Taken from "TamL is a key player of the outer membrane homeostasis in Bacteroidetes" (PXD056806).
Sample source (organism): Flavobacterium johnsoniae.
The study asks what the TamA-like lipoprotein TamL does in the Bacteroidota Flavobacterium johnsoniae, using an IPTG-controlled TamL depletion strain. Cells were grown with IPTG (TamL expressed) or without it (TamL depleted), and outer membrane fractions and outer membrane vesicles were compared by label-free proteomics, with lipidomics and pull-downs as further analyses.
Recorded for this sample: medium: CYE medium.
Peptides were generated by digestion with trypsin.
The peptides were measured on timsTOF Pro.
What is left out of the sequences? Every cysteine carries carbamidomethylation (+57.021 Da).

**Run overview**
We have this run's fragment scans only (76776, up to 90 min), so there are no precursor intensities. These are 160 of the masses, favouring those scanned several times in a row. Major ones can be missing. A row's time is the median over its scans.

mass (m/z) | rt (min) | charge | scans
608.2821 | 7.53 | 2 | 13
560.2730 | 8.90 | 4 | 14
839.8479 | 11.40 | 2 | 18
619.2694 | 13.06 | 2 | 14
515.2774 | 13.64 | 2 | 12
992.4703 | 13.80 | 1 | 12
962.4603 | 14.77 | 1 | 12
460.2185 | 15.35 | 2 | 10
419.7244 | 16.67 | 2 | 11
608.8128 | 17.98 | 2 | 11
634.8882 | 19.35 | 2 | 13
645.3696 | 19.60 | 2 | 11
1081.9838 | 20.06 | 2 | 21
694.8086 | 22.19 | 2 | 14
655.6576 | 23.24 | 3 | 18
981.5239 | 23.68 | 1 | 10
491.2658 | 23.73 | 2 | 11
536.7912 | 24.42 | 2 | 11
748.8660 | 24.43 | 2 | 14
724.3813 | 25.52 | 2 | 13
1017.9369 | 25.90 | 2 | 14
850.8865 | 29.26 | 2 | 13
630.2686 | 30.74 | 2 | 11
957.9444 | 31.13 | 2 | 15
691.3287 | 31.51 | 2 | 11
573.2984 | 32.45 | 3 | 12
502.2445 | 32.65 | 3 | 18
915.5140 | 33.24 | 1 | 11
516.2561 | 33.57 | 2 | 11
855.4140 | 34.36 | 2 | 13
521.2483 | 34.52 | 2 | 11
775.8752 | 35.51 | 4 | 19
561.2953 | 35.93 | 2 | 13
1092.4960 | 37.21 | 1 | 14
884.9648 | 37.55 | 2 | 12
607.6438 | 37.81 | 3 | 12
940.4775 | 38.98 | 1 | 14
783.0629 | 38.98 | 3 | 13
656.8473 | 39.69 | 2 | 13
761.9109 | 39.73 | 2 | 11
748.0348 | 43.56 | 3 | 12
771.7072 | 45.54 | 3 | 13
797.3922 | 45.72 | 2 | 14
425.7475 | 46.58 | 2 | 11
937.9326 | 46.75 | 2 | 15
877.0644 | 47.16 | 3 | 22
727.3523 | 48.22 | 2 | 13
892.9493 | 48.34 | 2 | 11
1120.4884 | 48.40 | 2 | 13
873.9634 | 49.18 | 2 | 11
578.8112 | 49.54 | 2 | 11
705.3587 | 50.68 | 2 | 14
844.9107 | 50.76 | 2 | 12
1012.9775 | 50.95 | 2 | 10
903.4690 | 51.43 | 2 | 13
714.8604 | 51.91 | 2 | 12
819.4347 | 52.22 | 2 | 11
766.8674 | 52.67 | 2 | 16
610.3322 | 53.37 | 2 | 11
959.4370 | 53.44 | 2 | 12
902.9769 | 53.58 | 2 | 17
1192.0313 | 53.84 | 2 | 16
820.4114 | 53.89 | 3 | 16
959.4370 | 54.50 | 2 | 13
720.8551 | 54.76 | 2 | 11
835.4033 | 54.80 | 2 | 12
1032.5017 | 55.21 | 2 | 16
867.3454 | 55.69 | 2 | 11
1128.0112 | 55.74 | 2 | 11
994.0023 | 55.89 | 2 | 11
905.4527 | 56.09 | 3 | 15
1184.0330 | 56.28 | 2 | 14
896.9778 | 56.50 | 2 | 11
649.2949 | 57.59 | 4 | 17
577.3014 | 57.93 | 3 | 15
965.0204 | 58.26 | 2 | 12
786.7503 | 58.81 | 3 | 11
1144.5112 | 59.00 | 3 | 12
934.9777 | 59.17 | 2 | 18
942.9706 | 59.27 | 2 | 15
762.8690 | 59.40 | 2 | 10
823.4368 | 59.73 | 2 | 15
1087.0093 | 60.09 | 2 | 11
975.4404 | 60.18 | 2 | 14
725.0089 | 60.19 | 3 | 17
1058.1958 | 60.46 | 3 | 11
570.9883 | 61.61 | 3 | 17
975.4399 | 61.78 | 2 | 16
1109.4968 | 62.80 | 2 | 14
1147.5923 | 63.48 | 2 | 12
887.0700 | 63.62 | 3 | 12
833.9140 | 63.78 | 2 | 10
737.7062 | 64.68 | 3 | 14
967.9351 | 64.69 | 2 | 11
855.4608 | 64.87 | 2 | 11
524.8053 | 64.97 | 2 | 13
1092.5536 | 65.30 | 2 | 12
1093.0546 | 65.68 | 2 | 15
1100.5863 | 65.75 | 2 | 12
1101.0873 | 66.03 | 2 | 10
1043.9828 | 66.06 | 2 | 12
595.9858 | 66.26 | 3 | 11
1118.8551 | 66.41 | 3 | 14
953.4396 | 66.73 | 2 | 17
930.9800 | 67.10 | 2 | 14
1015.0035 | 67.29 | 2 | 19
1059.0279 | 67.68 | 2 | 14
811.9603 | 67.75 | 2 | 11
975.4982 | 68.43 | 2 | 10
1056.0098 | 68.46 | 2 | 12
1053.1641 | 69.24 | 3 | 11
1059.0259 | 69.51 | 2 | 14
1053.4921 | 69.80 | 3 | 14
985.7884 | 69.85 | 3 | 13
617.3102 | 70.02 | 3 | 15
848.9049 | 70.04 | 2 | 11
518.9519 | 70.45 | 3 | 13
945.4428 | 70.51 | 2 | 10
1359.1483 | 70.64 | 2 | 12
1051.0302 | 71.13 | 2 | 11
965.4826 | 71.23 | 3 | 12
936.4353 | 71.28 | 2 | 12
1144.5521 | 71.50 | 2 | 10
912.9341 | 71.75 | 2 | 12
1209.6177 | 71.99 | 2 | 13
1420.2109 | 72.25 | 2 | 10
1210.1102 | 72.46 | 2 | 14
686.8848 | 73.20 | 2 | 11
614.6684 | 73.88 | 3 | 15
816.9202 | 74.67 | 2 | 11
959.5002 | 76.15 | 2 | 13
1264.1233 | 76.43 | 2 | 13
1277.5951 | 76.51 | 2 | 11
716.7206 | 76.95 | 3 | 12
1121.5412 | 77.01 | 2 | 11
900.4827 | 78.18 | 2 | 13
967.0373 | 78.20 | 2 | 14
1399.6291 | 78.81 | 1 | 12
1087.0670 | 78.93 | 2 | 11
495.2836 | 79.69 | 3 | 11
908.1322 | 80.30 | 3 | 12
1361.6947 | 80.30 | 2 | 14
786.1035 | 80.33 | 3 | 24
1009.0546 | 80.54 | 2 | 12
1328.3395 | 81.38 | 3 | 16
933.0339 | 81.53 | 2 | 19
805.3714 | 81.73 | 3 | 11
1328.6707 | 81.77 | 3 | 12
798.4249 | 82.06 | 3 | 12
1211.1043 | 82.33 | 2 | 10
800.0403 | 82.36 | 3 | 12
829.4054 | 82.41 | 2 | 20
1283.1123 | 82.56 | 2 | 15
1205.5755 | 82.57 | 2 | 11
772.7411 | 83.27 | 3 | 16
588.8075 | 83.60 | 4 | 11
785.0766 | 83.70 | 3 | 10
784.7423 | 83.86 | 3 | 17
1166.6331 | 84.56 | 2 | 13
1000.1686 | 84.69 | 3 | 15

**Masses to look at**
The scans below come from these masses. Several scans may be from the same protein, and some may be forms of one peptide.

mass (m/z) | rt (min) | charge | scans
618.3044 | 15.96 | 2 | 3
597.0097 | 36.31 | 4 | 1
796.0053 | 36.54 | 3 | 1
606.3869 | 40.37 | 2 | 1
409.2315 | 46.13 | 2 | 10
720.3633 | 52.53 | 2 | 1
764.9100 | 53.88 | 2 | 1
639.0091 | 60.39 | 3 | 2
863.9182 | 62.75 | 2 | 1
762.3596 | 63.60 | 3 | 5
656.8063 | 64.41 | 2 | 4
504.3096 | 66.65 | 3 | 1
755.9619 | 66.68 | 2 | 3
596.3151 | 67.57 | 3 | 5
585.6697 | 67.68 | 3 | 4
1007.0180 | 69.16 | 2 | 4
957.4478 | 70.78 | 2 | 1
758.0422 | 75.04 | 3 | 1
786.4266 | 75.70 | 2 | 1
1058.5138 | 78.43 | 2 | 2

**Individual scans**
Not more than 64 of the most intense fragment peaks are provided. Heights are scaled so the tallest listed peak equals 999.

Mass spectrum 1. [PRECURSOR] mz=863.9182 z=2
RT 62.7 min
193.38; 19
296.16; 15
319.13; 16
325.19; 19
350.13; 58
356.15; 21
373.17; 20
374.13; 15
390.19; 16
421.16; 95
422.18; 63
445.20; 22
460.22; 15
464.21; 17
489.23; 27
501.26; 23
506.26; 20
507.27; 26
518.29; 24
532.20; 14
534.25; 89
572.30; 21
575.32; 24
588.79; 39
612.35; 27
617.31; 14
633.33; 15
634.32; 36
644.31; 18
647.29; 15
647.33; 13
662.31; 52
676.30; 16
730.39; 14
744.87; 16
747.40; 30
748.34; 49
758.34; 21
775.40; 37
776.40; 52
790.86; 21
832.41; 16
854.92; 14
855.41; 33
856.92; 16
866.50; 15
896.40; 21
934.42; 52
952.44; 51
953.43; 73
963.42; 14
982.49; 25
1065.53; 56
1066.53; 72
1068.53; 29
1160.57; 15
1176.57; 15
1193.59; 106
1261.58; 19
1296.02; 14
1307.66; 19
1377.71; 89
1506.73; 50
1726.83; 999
Interpretation: GYEALQLGFDDKNEK
P(correct): 99%
From: Large ribosomal subunit protein uL3 (rplC, A5FMY1)
Ion assignments: b3 350.13, y3-NH3 373.17, y3 390.19, b4 421.16, y4-NH3 501.26, a5 506.26, y4 518.29, b5 534.25, y10-NH3 2+ 588.79, y5 633.33, a6 634.32, b6-H2O 644.31, b6 662.31, y13-H2O 2+ 744.87, a7 747.40, y6 748.34, b7 775.40, b14 2+ 790.86, b8 832.41, parent-H2O 2+ 854.92, parent-NH3 2+ 855.41, y8-H2O 934.42, y8 952.44, y9 1065.53, y9 13C 1066.53, y10-NH3 1176.57, y10 1193.59, y12 1377.71, y13 1506.73, parent 1726.83

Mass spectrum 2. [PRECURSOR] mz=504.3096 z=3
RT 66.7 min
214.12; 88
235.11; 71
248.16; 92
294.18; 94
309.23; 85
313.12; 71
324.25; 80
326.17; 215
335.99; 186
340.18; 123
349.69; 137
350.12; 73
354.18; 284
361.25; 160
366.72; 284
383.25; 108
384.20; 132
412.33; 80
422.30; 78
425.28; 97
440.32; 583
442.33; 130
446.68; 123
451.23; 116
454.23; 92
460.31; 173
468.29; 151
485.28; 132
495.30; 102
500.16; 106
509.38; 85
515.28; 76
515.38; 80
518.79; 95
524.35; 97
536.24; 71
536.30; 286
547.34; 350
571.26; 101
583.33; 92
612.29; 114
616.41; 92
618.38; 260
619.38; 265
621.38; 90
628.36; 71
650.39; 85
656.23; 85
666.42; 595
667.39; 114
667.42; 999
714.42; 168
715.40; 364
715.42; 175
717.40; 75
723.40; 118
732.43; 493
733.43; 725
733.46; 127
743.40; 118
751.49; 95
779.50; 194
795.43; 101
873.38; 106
Interpretation: KLVVPEINASVLTK
P(correct): 99%
From: Aspartate-semialdehyde dehydrogenase (asd, A5FKA9)
Ion assignments: y2 248.16, internal VPE 326.17, internal PEI 340.18, y3 361.25, y7 2+ 366.72, a4 412.33, b4-H2O 422.30, b4 440.32, y4 460.31, y10 2+ 536.30, y5 547.34, y6 618.38, b6 666.42, y7-H2O 714.42, y7-NH3 715.40, y7 732.43, b7 779.50

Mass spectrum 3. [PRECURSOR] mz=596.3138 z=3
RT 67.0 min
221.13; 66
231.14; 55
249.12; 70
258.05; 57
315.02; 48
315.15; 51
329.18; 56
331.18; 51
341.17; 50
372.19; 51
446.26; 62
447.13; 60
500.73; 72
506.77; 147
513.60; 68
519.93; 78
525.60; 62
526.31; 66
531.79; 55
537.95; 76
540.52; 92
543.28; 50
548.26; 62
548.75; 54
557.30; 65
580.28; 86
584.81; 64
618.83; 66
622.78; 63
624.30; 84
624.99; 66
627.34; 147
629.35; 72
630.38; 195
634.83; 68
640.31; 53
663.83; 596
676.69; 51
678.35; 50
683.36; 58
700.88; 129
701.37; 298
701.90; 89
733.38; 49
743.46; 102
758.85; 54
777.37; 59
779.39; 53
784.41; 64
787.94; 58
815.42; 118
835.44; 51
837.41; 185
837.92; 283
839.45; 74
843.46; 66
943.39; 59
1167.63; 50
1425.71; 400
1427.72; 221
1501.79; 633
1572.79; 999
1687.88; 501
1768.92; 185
Interpretation: ITFVCNDGHLIADAIK
P(correct): 90%
From: Thioesterase (SAMN05444388_103175, A0A1M5KQW3)
Ion assignments: y4 446.26, internal CNDG 447.13, y6 630.38, y12 2+ 663.83, y7 743.46, y15 2+ 837.41, y13 1425.71, y14 1572.79

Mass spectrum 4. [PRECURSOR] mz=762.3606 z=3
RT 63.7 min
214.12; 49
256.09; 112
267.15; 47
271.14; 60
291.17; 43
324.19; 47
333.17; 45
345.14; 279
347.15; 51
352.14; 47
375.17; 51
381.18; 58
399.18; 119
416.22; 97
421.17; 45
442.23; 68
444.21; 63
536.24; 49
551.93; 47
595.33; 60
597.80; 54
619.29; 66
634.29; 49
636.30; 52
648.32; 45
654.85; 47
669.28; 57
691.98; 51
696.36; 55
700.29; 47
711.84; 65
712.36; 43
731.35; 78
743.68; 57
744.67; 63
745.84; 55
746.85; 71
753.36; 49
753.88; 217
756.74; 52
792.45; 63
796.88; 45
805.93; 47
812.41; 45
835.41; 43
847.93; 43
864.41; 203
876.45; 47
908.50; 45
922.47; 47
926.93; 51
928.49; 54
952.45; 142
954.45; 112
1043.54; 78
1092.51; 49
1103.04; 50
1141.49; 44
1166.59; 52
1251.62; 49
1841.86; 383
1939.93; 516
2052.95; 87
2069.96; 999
Interpretation: TNEVDGYEALQLGFDDKNEK
P(correct): 90%
From: Large ribosomal subunit protein uL3 (rplC, A5FMY1)
Ion assignments: b3 345.14, a4 416.22, internal GYEA 421.17, internal EALQ 442.23, b4 444.21, y13 2+ 753.88, y14 2+ 835.41, y8 952.45, y19 2+ 1092.51, y16 1841.86, y18-NH3 2052.95, y18 2069.96

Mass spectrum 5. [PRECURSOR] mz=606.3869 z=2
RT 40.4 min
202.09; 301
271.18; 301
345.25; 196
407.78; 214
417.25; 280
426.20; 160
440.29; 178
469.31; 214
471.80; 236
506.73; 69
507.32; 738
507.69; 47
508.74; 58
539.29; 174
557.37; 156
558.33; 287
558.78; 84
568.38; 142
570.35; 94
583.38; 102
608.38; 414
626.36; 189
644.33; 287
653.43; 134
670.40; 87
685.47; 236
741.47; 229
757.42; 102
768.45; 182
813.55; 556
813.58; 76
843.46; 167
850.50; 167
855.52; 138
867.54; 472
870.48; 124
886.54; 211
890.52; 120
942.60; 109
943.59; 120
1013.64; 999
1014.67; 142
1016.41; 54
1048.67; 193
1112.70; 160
Interpretation: VVAEKNLLVVK
P(correct): 99%
From: Large ribosomal subunit protein uL3 (rplC, A5FMY1)
Ion assignments: y3 345.25, internal KNLL 469.31, y8 2+ 471.80, y9 2+ 507.32, y6 685.47, y7 813.55, b8-NH3 850.50, b8 867.54, y8 942.60, y8 13C 943.59, y9 1013.64, y10 1112.70

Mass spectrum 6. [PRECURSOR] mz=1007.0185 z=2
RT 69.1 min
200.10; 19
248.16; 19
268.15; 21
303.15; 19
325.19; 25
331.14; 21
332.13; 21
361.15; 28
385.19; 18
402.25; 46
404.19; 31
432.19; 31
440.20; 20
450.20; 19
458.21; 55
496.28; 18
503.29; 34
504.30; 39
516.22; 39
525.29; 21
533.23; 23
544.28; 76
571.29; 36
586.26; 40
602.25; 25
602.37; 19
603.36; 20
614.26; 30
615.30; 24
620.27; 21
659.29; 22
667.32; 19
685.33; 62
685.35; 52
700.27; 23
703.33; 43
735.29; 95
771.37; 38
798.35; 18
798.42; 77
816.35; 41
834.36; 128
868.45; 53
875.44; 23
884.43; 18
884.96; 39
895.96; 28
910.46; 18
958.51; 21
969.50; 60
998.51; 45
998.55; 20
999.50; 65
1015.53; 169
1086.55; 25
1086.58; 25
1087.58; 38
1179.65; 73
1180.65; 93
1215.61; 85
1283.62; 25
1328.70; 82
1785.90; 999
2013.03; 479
Interpretation: NIPCTVIEAGPCVVTQVR
P(correct): 99%
From: Large ribosomal subunit protein uL3 (rplC, A5FMY1)
Ion assignments: b3 325.19, y3 402.25, internal PCTV 458.21, y4 503.29, b5 586.26, y5 602.37, b6-H2O 667.32, b6 685.33, b7 798.42, y16-H2O 2+ 884.43, y16-NH3 2+ 884.96, y8 958.51, b9 998.51, y9 1015.53, y10 1086.58, y11 1215.61, y12 1328.70, y16 1785.90, parent 2013.03
Likely interfering peptide: MAQTTSDVPITPAGVYSFK (2+, m/z 1007.00): b4 432.19, y4 544.28, b6 620.27, y8 868.45, y11 1179.65

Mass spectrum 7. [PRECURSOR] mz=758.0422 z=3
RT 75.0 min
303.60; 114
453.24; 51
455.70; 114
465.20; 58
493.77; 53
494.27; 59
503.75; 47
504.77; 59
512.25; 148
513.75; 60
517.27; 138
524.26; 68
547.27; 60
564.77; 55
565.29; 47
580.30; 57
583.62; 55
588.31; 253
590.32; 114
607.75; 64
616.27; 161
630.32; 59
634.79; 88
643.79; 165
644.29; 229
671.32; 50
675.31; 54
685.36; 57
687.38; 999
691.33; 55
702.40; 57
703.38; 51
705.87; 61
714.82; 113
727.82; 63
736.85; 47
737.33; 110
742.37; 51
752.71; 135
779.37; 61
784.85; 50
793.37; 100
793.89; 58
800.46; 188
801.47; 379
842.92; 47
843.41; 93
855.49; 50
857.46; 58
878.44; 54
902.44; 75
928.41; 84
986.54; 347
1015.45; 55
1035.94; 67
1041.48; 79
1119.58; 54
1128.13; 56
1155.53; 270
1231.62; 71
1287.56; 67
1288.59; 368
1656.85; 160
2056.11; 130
Interpretation: RDESQPNTLNMWIVADNLR
P(correct): 99%
From: Aspartate-semialdehyde dehydrogenase (asd, A5FKA9)
Ion assignments: b8-H2O 2+ 455.70, y8 2+ 493.77, y8 2+ 13C 494.27, b9-H2O 2+ 512.25, y4 517.27, y5 588.31, b5 616.27, b11-H2O 2+ 634.79, b11 2+ 643.79, internal PNTLNM 671.32, y6 687.38, b12-H2O 2+ 727.82, b13-NH3 2+ 784.85, b13 2+ 793.37, y7 800.46, b14 2+ 842.92, b15 2+ 878.44, b8 928.41, y8 986.54, b9 1041.48, b10 1155.53, y10 1231.62, y14 1656.85

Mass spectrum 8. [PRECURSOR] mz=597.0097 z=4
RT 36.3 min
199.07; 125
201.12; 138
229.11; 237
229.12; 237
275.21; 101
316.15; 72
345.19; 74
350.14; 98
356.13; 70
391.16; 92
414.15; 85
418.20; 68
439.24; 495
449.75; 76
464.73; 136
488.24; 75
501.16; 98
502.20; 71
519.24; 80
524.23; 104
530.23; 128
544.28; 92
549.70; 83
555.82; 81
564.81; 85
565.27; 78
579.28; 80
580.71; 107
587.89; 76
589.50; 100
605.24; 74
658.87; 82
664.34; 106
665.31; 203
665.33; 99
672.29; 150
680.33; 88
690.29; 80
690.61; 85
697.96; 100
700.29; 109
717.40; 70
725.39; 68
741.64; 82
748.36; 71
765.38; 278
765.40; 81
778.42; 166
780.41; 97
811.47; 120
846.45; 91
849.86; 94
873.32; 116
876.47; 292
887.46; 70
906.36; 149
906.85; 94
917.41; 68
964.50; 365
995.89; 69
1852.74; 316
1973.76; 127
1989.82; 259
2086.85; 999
Interpretation: NAIPHCDSFEDNGYTKEEMK
P(correct): 90%
From: Aspartate-semialdehyde dehydrogenase (asd, A5FKA9)
Ion assignments: y7 2+ 464.73, y5 664.34, y11 2+ 672.29, y6-NH3 748.36, y6 765.38, y15 1852.74, y16 1989.82, y17 2086.85

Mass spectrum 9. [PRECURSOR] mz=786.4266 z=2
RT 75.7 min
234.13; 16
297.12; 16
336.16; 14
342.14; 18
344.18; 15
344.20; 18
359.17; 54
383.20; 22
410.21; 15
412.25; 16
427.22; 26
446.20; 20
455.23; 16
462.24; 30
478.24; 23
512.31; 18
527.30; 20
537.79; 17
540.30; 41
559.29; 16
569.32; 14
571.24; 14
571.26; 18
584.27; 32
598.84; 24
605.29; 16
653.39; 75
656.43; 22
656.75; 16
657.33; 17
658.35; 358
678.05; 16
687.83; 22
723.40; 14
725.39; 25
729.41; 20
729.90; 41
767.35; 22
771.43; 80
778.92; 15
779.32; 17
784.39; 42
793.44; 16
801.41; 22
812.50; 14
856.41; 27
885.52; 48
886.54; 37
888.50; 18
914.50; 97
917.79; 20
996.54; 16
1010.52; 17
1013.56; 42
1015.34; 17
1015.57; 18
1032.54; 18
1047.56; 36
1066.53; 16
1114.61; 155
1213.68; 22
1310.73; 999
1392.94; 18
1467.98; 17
Interpretation: NFPVTELIPVASER
P(correct): 99%
From: Aspartate-semialdehyde dehydrogenase (asd, A5FKA9)
Ion assignments: a2 234.13, internal TEL 344.18, internal FPV 344.20, b3 359.17, internal PVTE 427.22, y4 462.24, internal PVTEL 540.30, b5 559.29, internal PVTELI 653.39, y6 658.35, y13 2+ 729.41, b7-NH3 784.39, b7 801.41, b8 914.50, y9-NH3 996.54, y9 1013.56, y10 1114.61, y11 1213.68, y12 1310.73

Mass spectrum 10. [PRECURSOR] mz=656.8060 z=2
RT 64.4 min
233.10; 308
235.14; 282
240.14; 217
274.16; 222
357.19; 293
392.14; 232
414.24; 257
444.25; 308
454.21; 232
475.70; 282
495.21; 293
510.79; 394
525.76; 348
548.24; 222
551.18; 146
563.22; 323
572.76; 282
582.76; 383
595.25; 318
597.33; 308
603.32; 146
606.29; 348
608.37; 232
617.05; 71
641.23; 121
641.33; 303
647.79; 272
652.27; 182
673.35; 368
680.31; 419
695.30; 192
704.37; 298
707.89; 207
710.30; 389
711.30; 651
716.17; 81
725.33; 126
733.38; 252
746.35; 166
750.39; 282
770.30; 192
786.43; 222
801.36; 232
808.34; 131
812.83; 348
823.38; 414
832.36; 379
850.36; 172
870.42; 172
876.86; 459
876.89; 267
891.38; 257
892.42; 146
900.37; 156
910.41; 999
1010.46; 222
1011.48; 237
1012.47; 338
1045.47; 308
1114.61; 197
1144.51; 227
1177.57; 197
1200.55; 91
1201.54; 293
Interpretation: IGMTSIFDEN(+0.98)GK
P(correct): 50%
Not ruled out: something unlisted - 50%
From: Large ribosomal subunit protein uL3 (rplC, A5FMY1), if the peptide is right
Ion assignments: a3 274.16, y5 563.22, b6 603.32, parent-H2O 2+ 647.79, y6 710.30, b7 750.39, y7 823.38, y8-H2O 892.42, y8 910.41, y9 1011.48

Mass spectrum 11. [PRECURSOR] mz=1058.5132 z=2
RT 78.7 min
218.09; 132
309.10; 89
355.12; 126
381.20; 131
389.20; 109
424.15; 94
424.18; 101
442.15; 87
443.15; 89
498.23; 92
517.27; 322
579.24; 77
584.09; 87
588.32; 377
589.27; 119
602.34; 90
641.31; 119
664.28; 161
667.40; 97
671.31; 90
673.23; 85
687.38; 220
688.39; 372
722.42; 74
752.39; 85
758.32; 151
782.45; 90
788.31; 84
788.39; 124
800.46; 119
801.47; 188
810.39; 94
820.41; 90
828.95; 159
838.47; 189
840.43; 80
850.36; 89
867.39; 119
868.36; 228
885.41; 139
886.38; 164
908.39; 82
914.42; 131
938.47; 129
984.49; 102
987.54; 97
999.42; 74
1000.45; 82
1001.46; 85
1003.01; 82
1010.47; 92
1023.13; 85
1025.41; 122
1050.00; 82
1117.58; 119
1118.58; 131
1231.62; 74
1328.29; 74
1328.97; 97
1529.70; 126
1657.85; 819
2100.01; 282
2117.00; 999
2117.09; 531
Compared with scan 7, the neutral mass is about 156.09 Da lighter. The peaks in common include scan 7's y4, y5, y6, y7 and y10. Shifted by that mass: scan 7's b9 to 885.41 (b8 here), b10 to 999.42 (b9 here).
Interpretation: DESQPNTLNMWIVADNLR
P(correct): 90%
From: Aspartate-semialdehyde dehydrogenase (asd, A5FKA9)
Ion assignments: b4-H2O 442.15, y4 517.27, y5 588.32, internal PNTLNM 671.31, y6 687.38, y7-H2O 782.45, y7 800.46, y14-NH3 2+ 820.41, b8-H2O 867.39, b8-NH3 868.36, b8 885.41, b9 999.42, parent-NH3 2+ 1050.00, y9 1117.58, y9 13C 1118.58, y10 1231.62

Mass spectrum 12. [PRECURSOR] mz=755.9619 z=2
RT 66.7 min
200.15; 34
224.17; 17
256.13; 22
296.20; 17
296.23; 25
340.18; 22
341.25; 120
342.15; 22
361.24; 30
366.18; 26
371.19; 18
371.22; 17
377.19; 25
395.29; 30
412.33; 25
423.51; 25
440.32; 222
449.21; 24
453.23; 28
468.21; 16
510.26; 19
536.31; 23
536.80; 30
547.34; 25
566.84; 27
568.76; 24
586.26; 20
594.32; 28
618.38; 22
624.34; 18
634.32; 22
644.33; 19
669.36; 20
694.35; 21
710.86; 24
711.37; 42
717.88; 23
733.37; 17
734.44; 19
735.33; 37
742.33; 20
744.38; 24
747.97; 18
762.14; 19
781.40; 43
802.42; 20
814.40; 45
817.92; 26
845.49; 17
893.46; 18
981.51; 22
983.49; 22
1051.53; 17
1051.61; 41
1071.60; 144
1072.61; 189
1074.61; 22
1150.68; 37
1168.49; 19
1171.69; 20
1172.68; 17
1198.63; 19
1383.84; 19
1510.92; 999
The same neutral mass as scan 2, at another charge and at about the same time. The peaks in common include scan 2's b4, y3, y5, y6 and y10 2+.
Interpretation: KLVVPEINASVLTK
P(correct): 90%
From: Aspartate-semialdehyde dehydrogenase (asd, A5FKA9)
Ion assignments: b2-H2O 224.17, b3 341.25, y3 361.24, b4 440.32, y10 2+ 536.31, y5 547.34, b11-H2O 2+ 566.84, y6 618.38, b10 1051.61, y10 1071.60, y10 13C 1072.61, b11 1150.68, parent 1510.92

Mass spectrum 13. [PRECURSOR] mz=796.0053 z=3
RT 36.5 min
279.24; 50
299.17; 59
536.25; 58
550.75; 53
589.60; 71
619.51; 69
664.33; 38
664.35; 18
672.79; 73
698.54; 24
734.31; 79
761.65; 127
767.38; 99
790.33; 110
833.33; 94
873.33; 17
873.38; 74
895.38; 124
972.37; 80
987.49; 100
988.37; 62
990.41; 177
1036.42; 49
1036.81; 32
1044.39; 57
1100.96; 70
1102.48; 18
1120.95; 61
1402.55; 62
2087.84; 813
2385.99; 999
Against scan 8, this peptide measures about 0.98 Da heavier. Shared peaks include that scan's y5. Shifted by that mass, divided by the ion's charge: scan 8's y11 2+ to 672.79, y17 to 2087.84.
Interpretation: NAIPHCDSFEDN(+0.98)GYTKEEMK
P(correct): 80%
Not ruled out: something unlisted - 20%
From: Aspartate-semialdehyde dehydrogenase (asd, A5FKA9), if the peptide is right
Ion assignments: b3 299.17, y4 536.25, y9 2+ 550.75, y5 664.33, y11 2+ 672.79, y18 3+ 734.31, parent-NH3 3+ 790.33, b8 895.38, b17 2+ 990.41, y18 2+ 1100.96, y17 2087.84, parent 2385.99

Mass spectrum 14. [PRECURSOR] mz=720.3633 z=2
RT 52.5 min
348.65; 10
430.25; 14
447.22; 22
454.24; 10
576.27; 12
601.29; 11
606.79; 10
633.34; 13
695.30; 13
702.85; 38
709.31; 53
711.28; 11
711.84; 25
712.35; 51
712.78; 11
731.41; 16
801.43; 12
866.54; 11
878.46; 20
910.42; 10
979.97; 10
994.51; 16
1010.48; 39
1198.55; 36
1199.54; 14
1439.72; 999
Interpretation: KIGMTSIFDENGK
P(correct): 90%
From: Large ribosomal subunit protein uL3 (rplC, A5FMY1)
Ion assignments: b4 430.25, y4 447.22, y6 709.31, parent-NH3 2+ 711.84, b7 731.41, b8 878.46, y9 1010.48, y11 1198.55, parent 1439.72

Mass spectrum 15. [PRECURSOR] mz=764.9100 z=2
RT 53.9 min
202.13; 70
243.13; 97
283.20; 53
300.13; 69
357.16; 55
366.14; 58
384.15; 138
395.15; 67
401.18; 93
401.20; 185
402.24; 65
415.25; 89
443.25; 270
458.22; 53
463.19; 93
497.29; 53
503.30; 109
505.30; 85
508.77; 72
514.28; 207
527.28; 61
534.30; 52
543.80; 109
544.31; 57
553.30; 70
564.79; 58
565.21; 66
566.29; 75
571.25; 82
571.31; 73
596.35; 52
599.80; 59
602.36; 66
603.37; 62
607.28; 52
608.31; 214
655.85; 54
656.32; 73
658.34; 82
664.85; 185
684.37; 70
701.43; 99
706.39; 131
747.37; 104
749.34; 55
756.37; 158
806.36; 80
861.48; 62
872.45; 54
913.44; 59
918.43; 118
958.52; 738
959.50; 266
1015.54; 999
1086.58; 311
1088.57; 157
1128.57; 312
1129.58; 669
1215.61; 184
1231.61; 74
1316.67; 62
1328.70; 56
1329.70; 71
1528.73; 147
Against scan 6, this peptide measures about 484.22 Da lighter. The peaks in common include that scan's y3, y4, y5, y8, y9, y10, y11 and y12. Moved by the same mass: that scan's b9 to 514.28 (b5 here).
Interpretation: TVIEAGPCVVTQVR
P(correct): 99%
From: Large ribosomal subunit protein uL3 (rplC, A5FMY1)
Ion assignments: internal PCV 357.16, y3 402.24, b4 443.25, y4 503.30, b5 514.28, y10 2+ 543.80, b6-H2O 553.30, b6 571.31, y11-NH3 2+ 599.80, y5 602.36, y11 2+ 608.31, y12-H2O 2+ 655.85, y12 2+ 664.85, y6 701.43, y7 861.48, y8 958.52, y9 1015.54, y10 1086.58, y11 1215.61, y12 1328.70, y12 13C 1329.70

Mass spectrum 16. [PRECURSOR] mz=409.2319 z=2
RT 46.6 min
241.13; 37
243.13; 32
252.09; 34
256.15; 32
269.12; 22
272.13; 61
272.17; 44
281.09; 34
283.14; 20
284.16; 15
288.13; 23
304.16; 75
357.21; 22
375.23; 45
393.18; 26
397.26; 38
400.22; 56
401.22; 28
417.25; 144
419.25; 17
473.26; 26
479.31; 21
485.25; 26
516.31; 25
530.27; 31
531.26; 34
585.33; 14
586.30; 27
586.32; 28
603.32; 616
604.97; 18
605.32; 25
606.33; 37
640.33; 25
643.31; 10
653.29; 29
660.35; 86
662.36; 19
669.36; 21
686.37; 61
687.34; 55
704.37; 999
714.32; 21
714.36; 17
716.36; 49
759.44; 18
Interpretation: unidentified

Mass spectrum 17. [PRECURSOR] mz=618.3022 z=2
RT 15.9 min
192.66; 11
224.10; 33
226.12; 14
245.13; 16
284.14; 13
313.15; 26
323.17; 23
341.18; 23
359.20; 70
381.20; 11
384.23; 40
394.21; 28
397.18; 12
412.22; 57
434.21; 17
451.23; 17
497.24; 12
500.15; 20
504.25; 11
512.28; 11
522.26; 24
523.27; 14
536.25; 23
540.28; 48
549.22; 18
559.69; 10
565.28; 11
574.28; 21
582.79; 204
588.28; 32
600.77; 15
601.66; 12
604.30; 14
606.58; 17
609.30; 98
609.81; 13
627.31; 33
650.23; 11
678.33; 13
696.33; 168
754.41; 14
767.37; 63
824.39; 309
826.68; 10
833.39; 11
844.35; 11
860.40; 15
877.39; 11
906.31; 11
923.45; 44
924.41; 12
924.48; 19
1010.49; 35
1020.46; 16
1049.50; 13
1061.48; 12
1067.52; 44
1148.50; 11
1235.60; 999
Interpretation: APGSVGASSYPSR
P(correct): 99%
From: Large ribosomal subunit protein uL3 (rplC, A5FMY1)
Ion assignments: b3 226.12, y2-NH3 245.13, b4 313.15, internal PGSV 341.18, y3 359.20, a5 384.23, b5-H2O 394.21, b5 412.22, b6-H2O 451.23, y10-NH3 2+ 497.24, y4-H2O 504.25, y4 522.26, b7 540.28, y12-NH3 2+ 574.28, y12 2+ 582.79, y5 609.30, b8 627.31, y6-H2O 678.33, y6 696.33, y7 767.37, y8 824.39, b10 877.39, y9 923.45, y10 1010.49, y11-H2O 1049.50, b12 1061.48, y11 1067.52, parent 1235.60

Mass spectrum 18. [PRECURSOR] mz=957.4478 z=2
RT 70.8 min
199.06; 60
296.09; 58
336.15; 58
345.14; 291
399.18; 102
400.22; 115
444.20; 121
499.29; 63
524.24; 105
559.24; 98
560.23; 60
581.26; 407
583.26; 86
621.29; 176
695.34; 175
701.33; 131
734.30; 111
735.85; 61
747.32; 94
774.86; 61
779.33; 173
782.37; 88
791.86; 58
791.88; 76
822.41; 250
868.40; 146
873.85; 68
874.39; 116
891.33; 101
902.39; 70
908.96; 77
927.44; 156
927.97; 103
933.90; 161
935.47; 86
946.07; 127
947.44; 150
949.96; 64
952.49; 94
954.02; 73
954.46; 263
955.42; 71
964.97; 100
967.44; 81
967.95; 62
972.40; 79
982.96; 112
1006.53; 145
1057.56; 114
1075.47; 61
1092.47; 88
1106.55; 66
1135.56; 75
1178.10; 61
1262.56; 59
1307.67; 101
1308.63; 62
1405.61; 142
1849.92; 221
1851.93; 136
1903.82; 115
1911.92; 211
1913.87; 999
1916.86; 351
Against scan 4, this peptide measures about 371.18 Da lighter. Recurring here: scan 4's b3 and b4. Shifted by that mass: scan 4's y8 to 581.26 (y5 here).
Interpretation: TNEVDGYEALQLGFDDK
P(correct): 99%
From: Large ribosomal subunit protein uL3 (rplC, A5FMY1)
Ion assignments: b3 345.14, b4 444.20, y4 524.24, b5 559.24, y5 581.26, y13 2+ 735.85, b7 779.33, y7 822.41, b8-NH3 891.33, y8 935.47, y9 1006.53, b10-NH3 1075.47, b10 1092.47, y10 1135.56

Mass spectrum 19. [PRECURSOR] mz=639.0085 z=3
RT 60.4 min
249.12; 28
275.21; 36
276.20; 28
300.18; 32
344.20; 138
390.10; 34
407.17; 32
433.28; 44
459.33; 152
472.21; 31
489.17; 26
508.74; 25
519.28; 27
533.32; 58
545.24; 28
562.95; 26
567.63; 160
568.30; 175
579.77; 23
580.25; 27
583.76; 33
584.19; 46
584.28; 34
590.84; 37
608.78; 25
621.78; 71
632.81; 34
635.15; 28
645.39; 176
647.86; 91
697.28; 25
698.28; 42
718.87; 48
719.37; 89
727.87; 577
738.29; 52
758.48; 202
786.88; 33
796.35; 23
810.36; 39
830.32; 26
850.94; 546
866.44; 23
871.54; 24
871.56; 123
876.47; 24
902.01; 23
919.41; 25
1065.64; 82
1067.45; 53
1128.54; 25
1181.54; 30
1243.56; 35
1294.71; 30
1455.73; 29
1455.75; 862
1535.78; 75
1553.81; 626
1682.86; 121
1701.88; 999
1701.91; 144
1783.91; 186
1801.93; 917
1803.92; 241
Against scan 3, the neutral mass is about 128.08 Da heavier. Moved by the same mass, divided by the ion's charge: scan 3's y6 to 758.48 (y7 here), y7 to 871.56 (y8 here), y12 2+ to 727.87 (y13 2+ here), y13 to 1553.81 (y14 here).
Interpretation: ITFVCNDGHLIADAIKK
P(correct): 99%
From: Thioesterase (SAMN05444388_103175, A0A1M5KQW3)
Ion assignments: internal TF 249.12, y2 275.21, b3-H2O 344.20, y4 459.33, y10 2+ 533.32, y15 3+ 567.63, y11 2+ 590.84, y6 645.39, y12 2+ 647.86, y13-H2O 2+ 718.87, y13-NH3 2+ 719.37, y13 2+ 727.87, y7 758.48, y15 2+ 850.94, y8 871.56, y10 1065.64, y12 1294.71, y14-H2O 1535.78, y14 1553.81, y15-H2O 1682.86, y16-H2O 1783.91, y16 1801.93

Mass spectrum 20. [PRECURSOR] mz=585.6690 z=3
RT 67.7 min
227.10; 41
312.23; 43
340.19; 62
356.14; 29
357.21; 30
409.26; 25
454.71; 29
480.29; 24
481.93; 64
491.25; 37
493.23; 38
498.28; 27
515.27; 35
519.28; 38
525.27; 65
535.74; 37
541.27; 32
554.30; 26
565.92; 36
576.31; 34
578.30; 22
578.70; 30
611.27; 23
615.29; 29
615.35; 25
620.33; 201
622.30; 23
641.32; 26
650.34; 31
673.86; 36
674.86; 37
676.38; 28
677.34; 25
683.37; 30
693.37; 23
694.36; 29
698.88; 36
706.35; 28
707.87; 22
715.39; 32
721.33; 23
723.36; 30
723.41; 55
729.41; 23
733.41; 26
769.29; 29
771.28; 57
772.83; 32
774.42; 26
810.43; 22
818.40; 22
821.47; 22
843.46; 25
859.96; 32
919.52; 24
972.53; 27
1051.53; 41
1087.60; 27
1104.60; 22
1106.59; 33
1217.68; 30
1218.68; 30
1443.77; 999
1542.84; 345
Interpretation: LVVPEINASVLTKEDK
P(correct): 99%
From: Aspartate-semialdehyde dehydrogenase (asd, A5FKA9)
Ion assignments: b3 312.23, internal PEI 340.19, y13 3+ 481.93, y4 519.28, internal PEINA 525.27, y5 620.33, y12 2+ 673.86, y6-H2O 715.39, y6 733.41, y15 2+ 821.47, y8 919.52, y9-H2O 972.53, y10 1104.60, y11 1217.68, y11 13C 1218.68, y13 1443.77, y14 1542.84

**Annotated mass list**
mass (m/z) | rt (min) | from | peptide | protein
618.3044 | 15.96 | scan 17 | APGSVGASSYPSR | rplC
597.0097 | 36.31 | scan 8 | NAIPHCDSFEDNGYTKEEMK | asd
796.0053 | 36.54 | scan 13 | NAIPHCDSFEDN(+0.98)GYTKEEMK (uncertain) | asd, if the peptide is right
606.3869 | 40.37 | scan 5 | VVAEKNLLVVK | rplC
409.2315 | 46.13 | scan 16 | no label | -
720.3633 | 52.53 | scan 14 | KIGMTSIFDENGK | rplC
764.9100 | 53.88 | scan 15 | TVIEAGPCVVTQVR | rplC
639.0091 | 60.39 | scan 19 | ITFVCNDGHLIADAIKK | Thioesterase (A0A1M5KQW3)
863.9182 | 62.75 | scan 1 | GYEALQLGFDDKNEK | rplC
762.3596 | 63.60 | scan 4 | TNEVDGYEALQLGFDDKNEK | rplC
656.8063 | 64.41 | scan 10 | IGMTSIFDEN(+0.98)GK (only a guess) | rplC, if the peptide is right
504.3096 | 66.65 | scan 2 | KLVVPEINASVLTK | asd
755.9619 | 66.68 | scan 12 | KLVVPEINASVLTK | asd
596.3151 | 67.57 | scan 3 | ITFVCNDGHLIADAIK | Thioesterase (A0A1M5KQW3)
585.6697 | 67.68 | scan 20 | LVVPEINASVLTKEDK | asd
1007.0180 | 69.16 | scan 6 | NIPCTVIEAGPCVVTQVR | rplC
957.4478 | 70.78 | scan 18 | TNEVDGYEALQLGFDDK | rplC
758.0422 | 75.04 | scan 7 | RDESQPNTLNMWIVADNLR | asd
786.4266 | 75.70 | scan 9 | NFPVTELIPVASER | asd
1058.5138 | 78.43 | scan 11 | DESQPNTLNMWIVADNLR | asd

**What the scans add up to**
- Scans 1, 4, 5, 6, 14, 15, 17 and 18: 8 peptides of Large ribosomal subunit protein uL3 (rplC, A5FMY1). These scans cover residues 8-58, 142-154 and 180-190 of its 205 residues. Scan 10 may belong here too.
- Scans 2, 7, 8, 9, 11, 12 and 20: 6 peptides of Aspartate-semialdehyde dehydrogenase (asd, A5FKA9). These scans cover residues 24-37, 103-119, 186-205 and 291-309 of its 329 residues. Scan 13 may belong here too.
- Scans 3 and 19: 2 peptides of Thioesterase (SAMN05444388_103175, A0A1M5KQW3). These scans cover residues 98-114 of its 150 residues.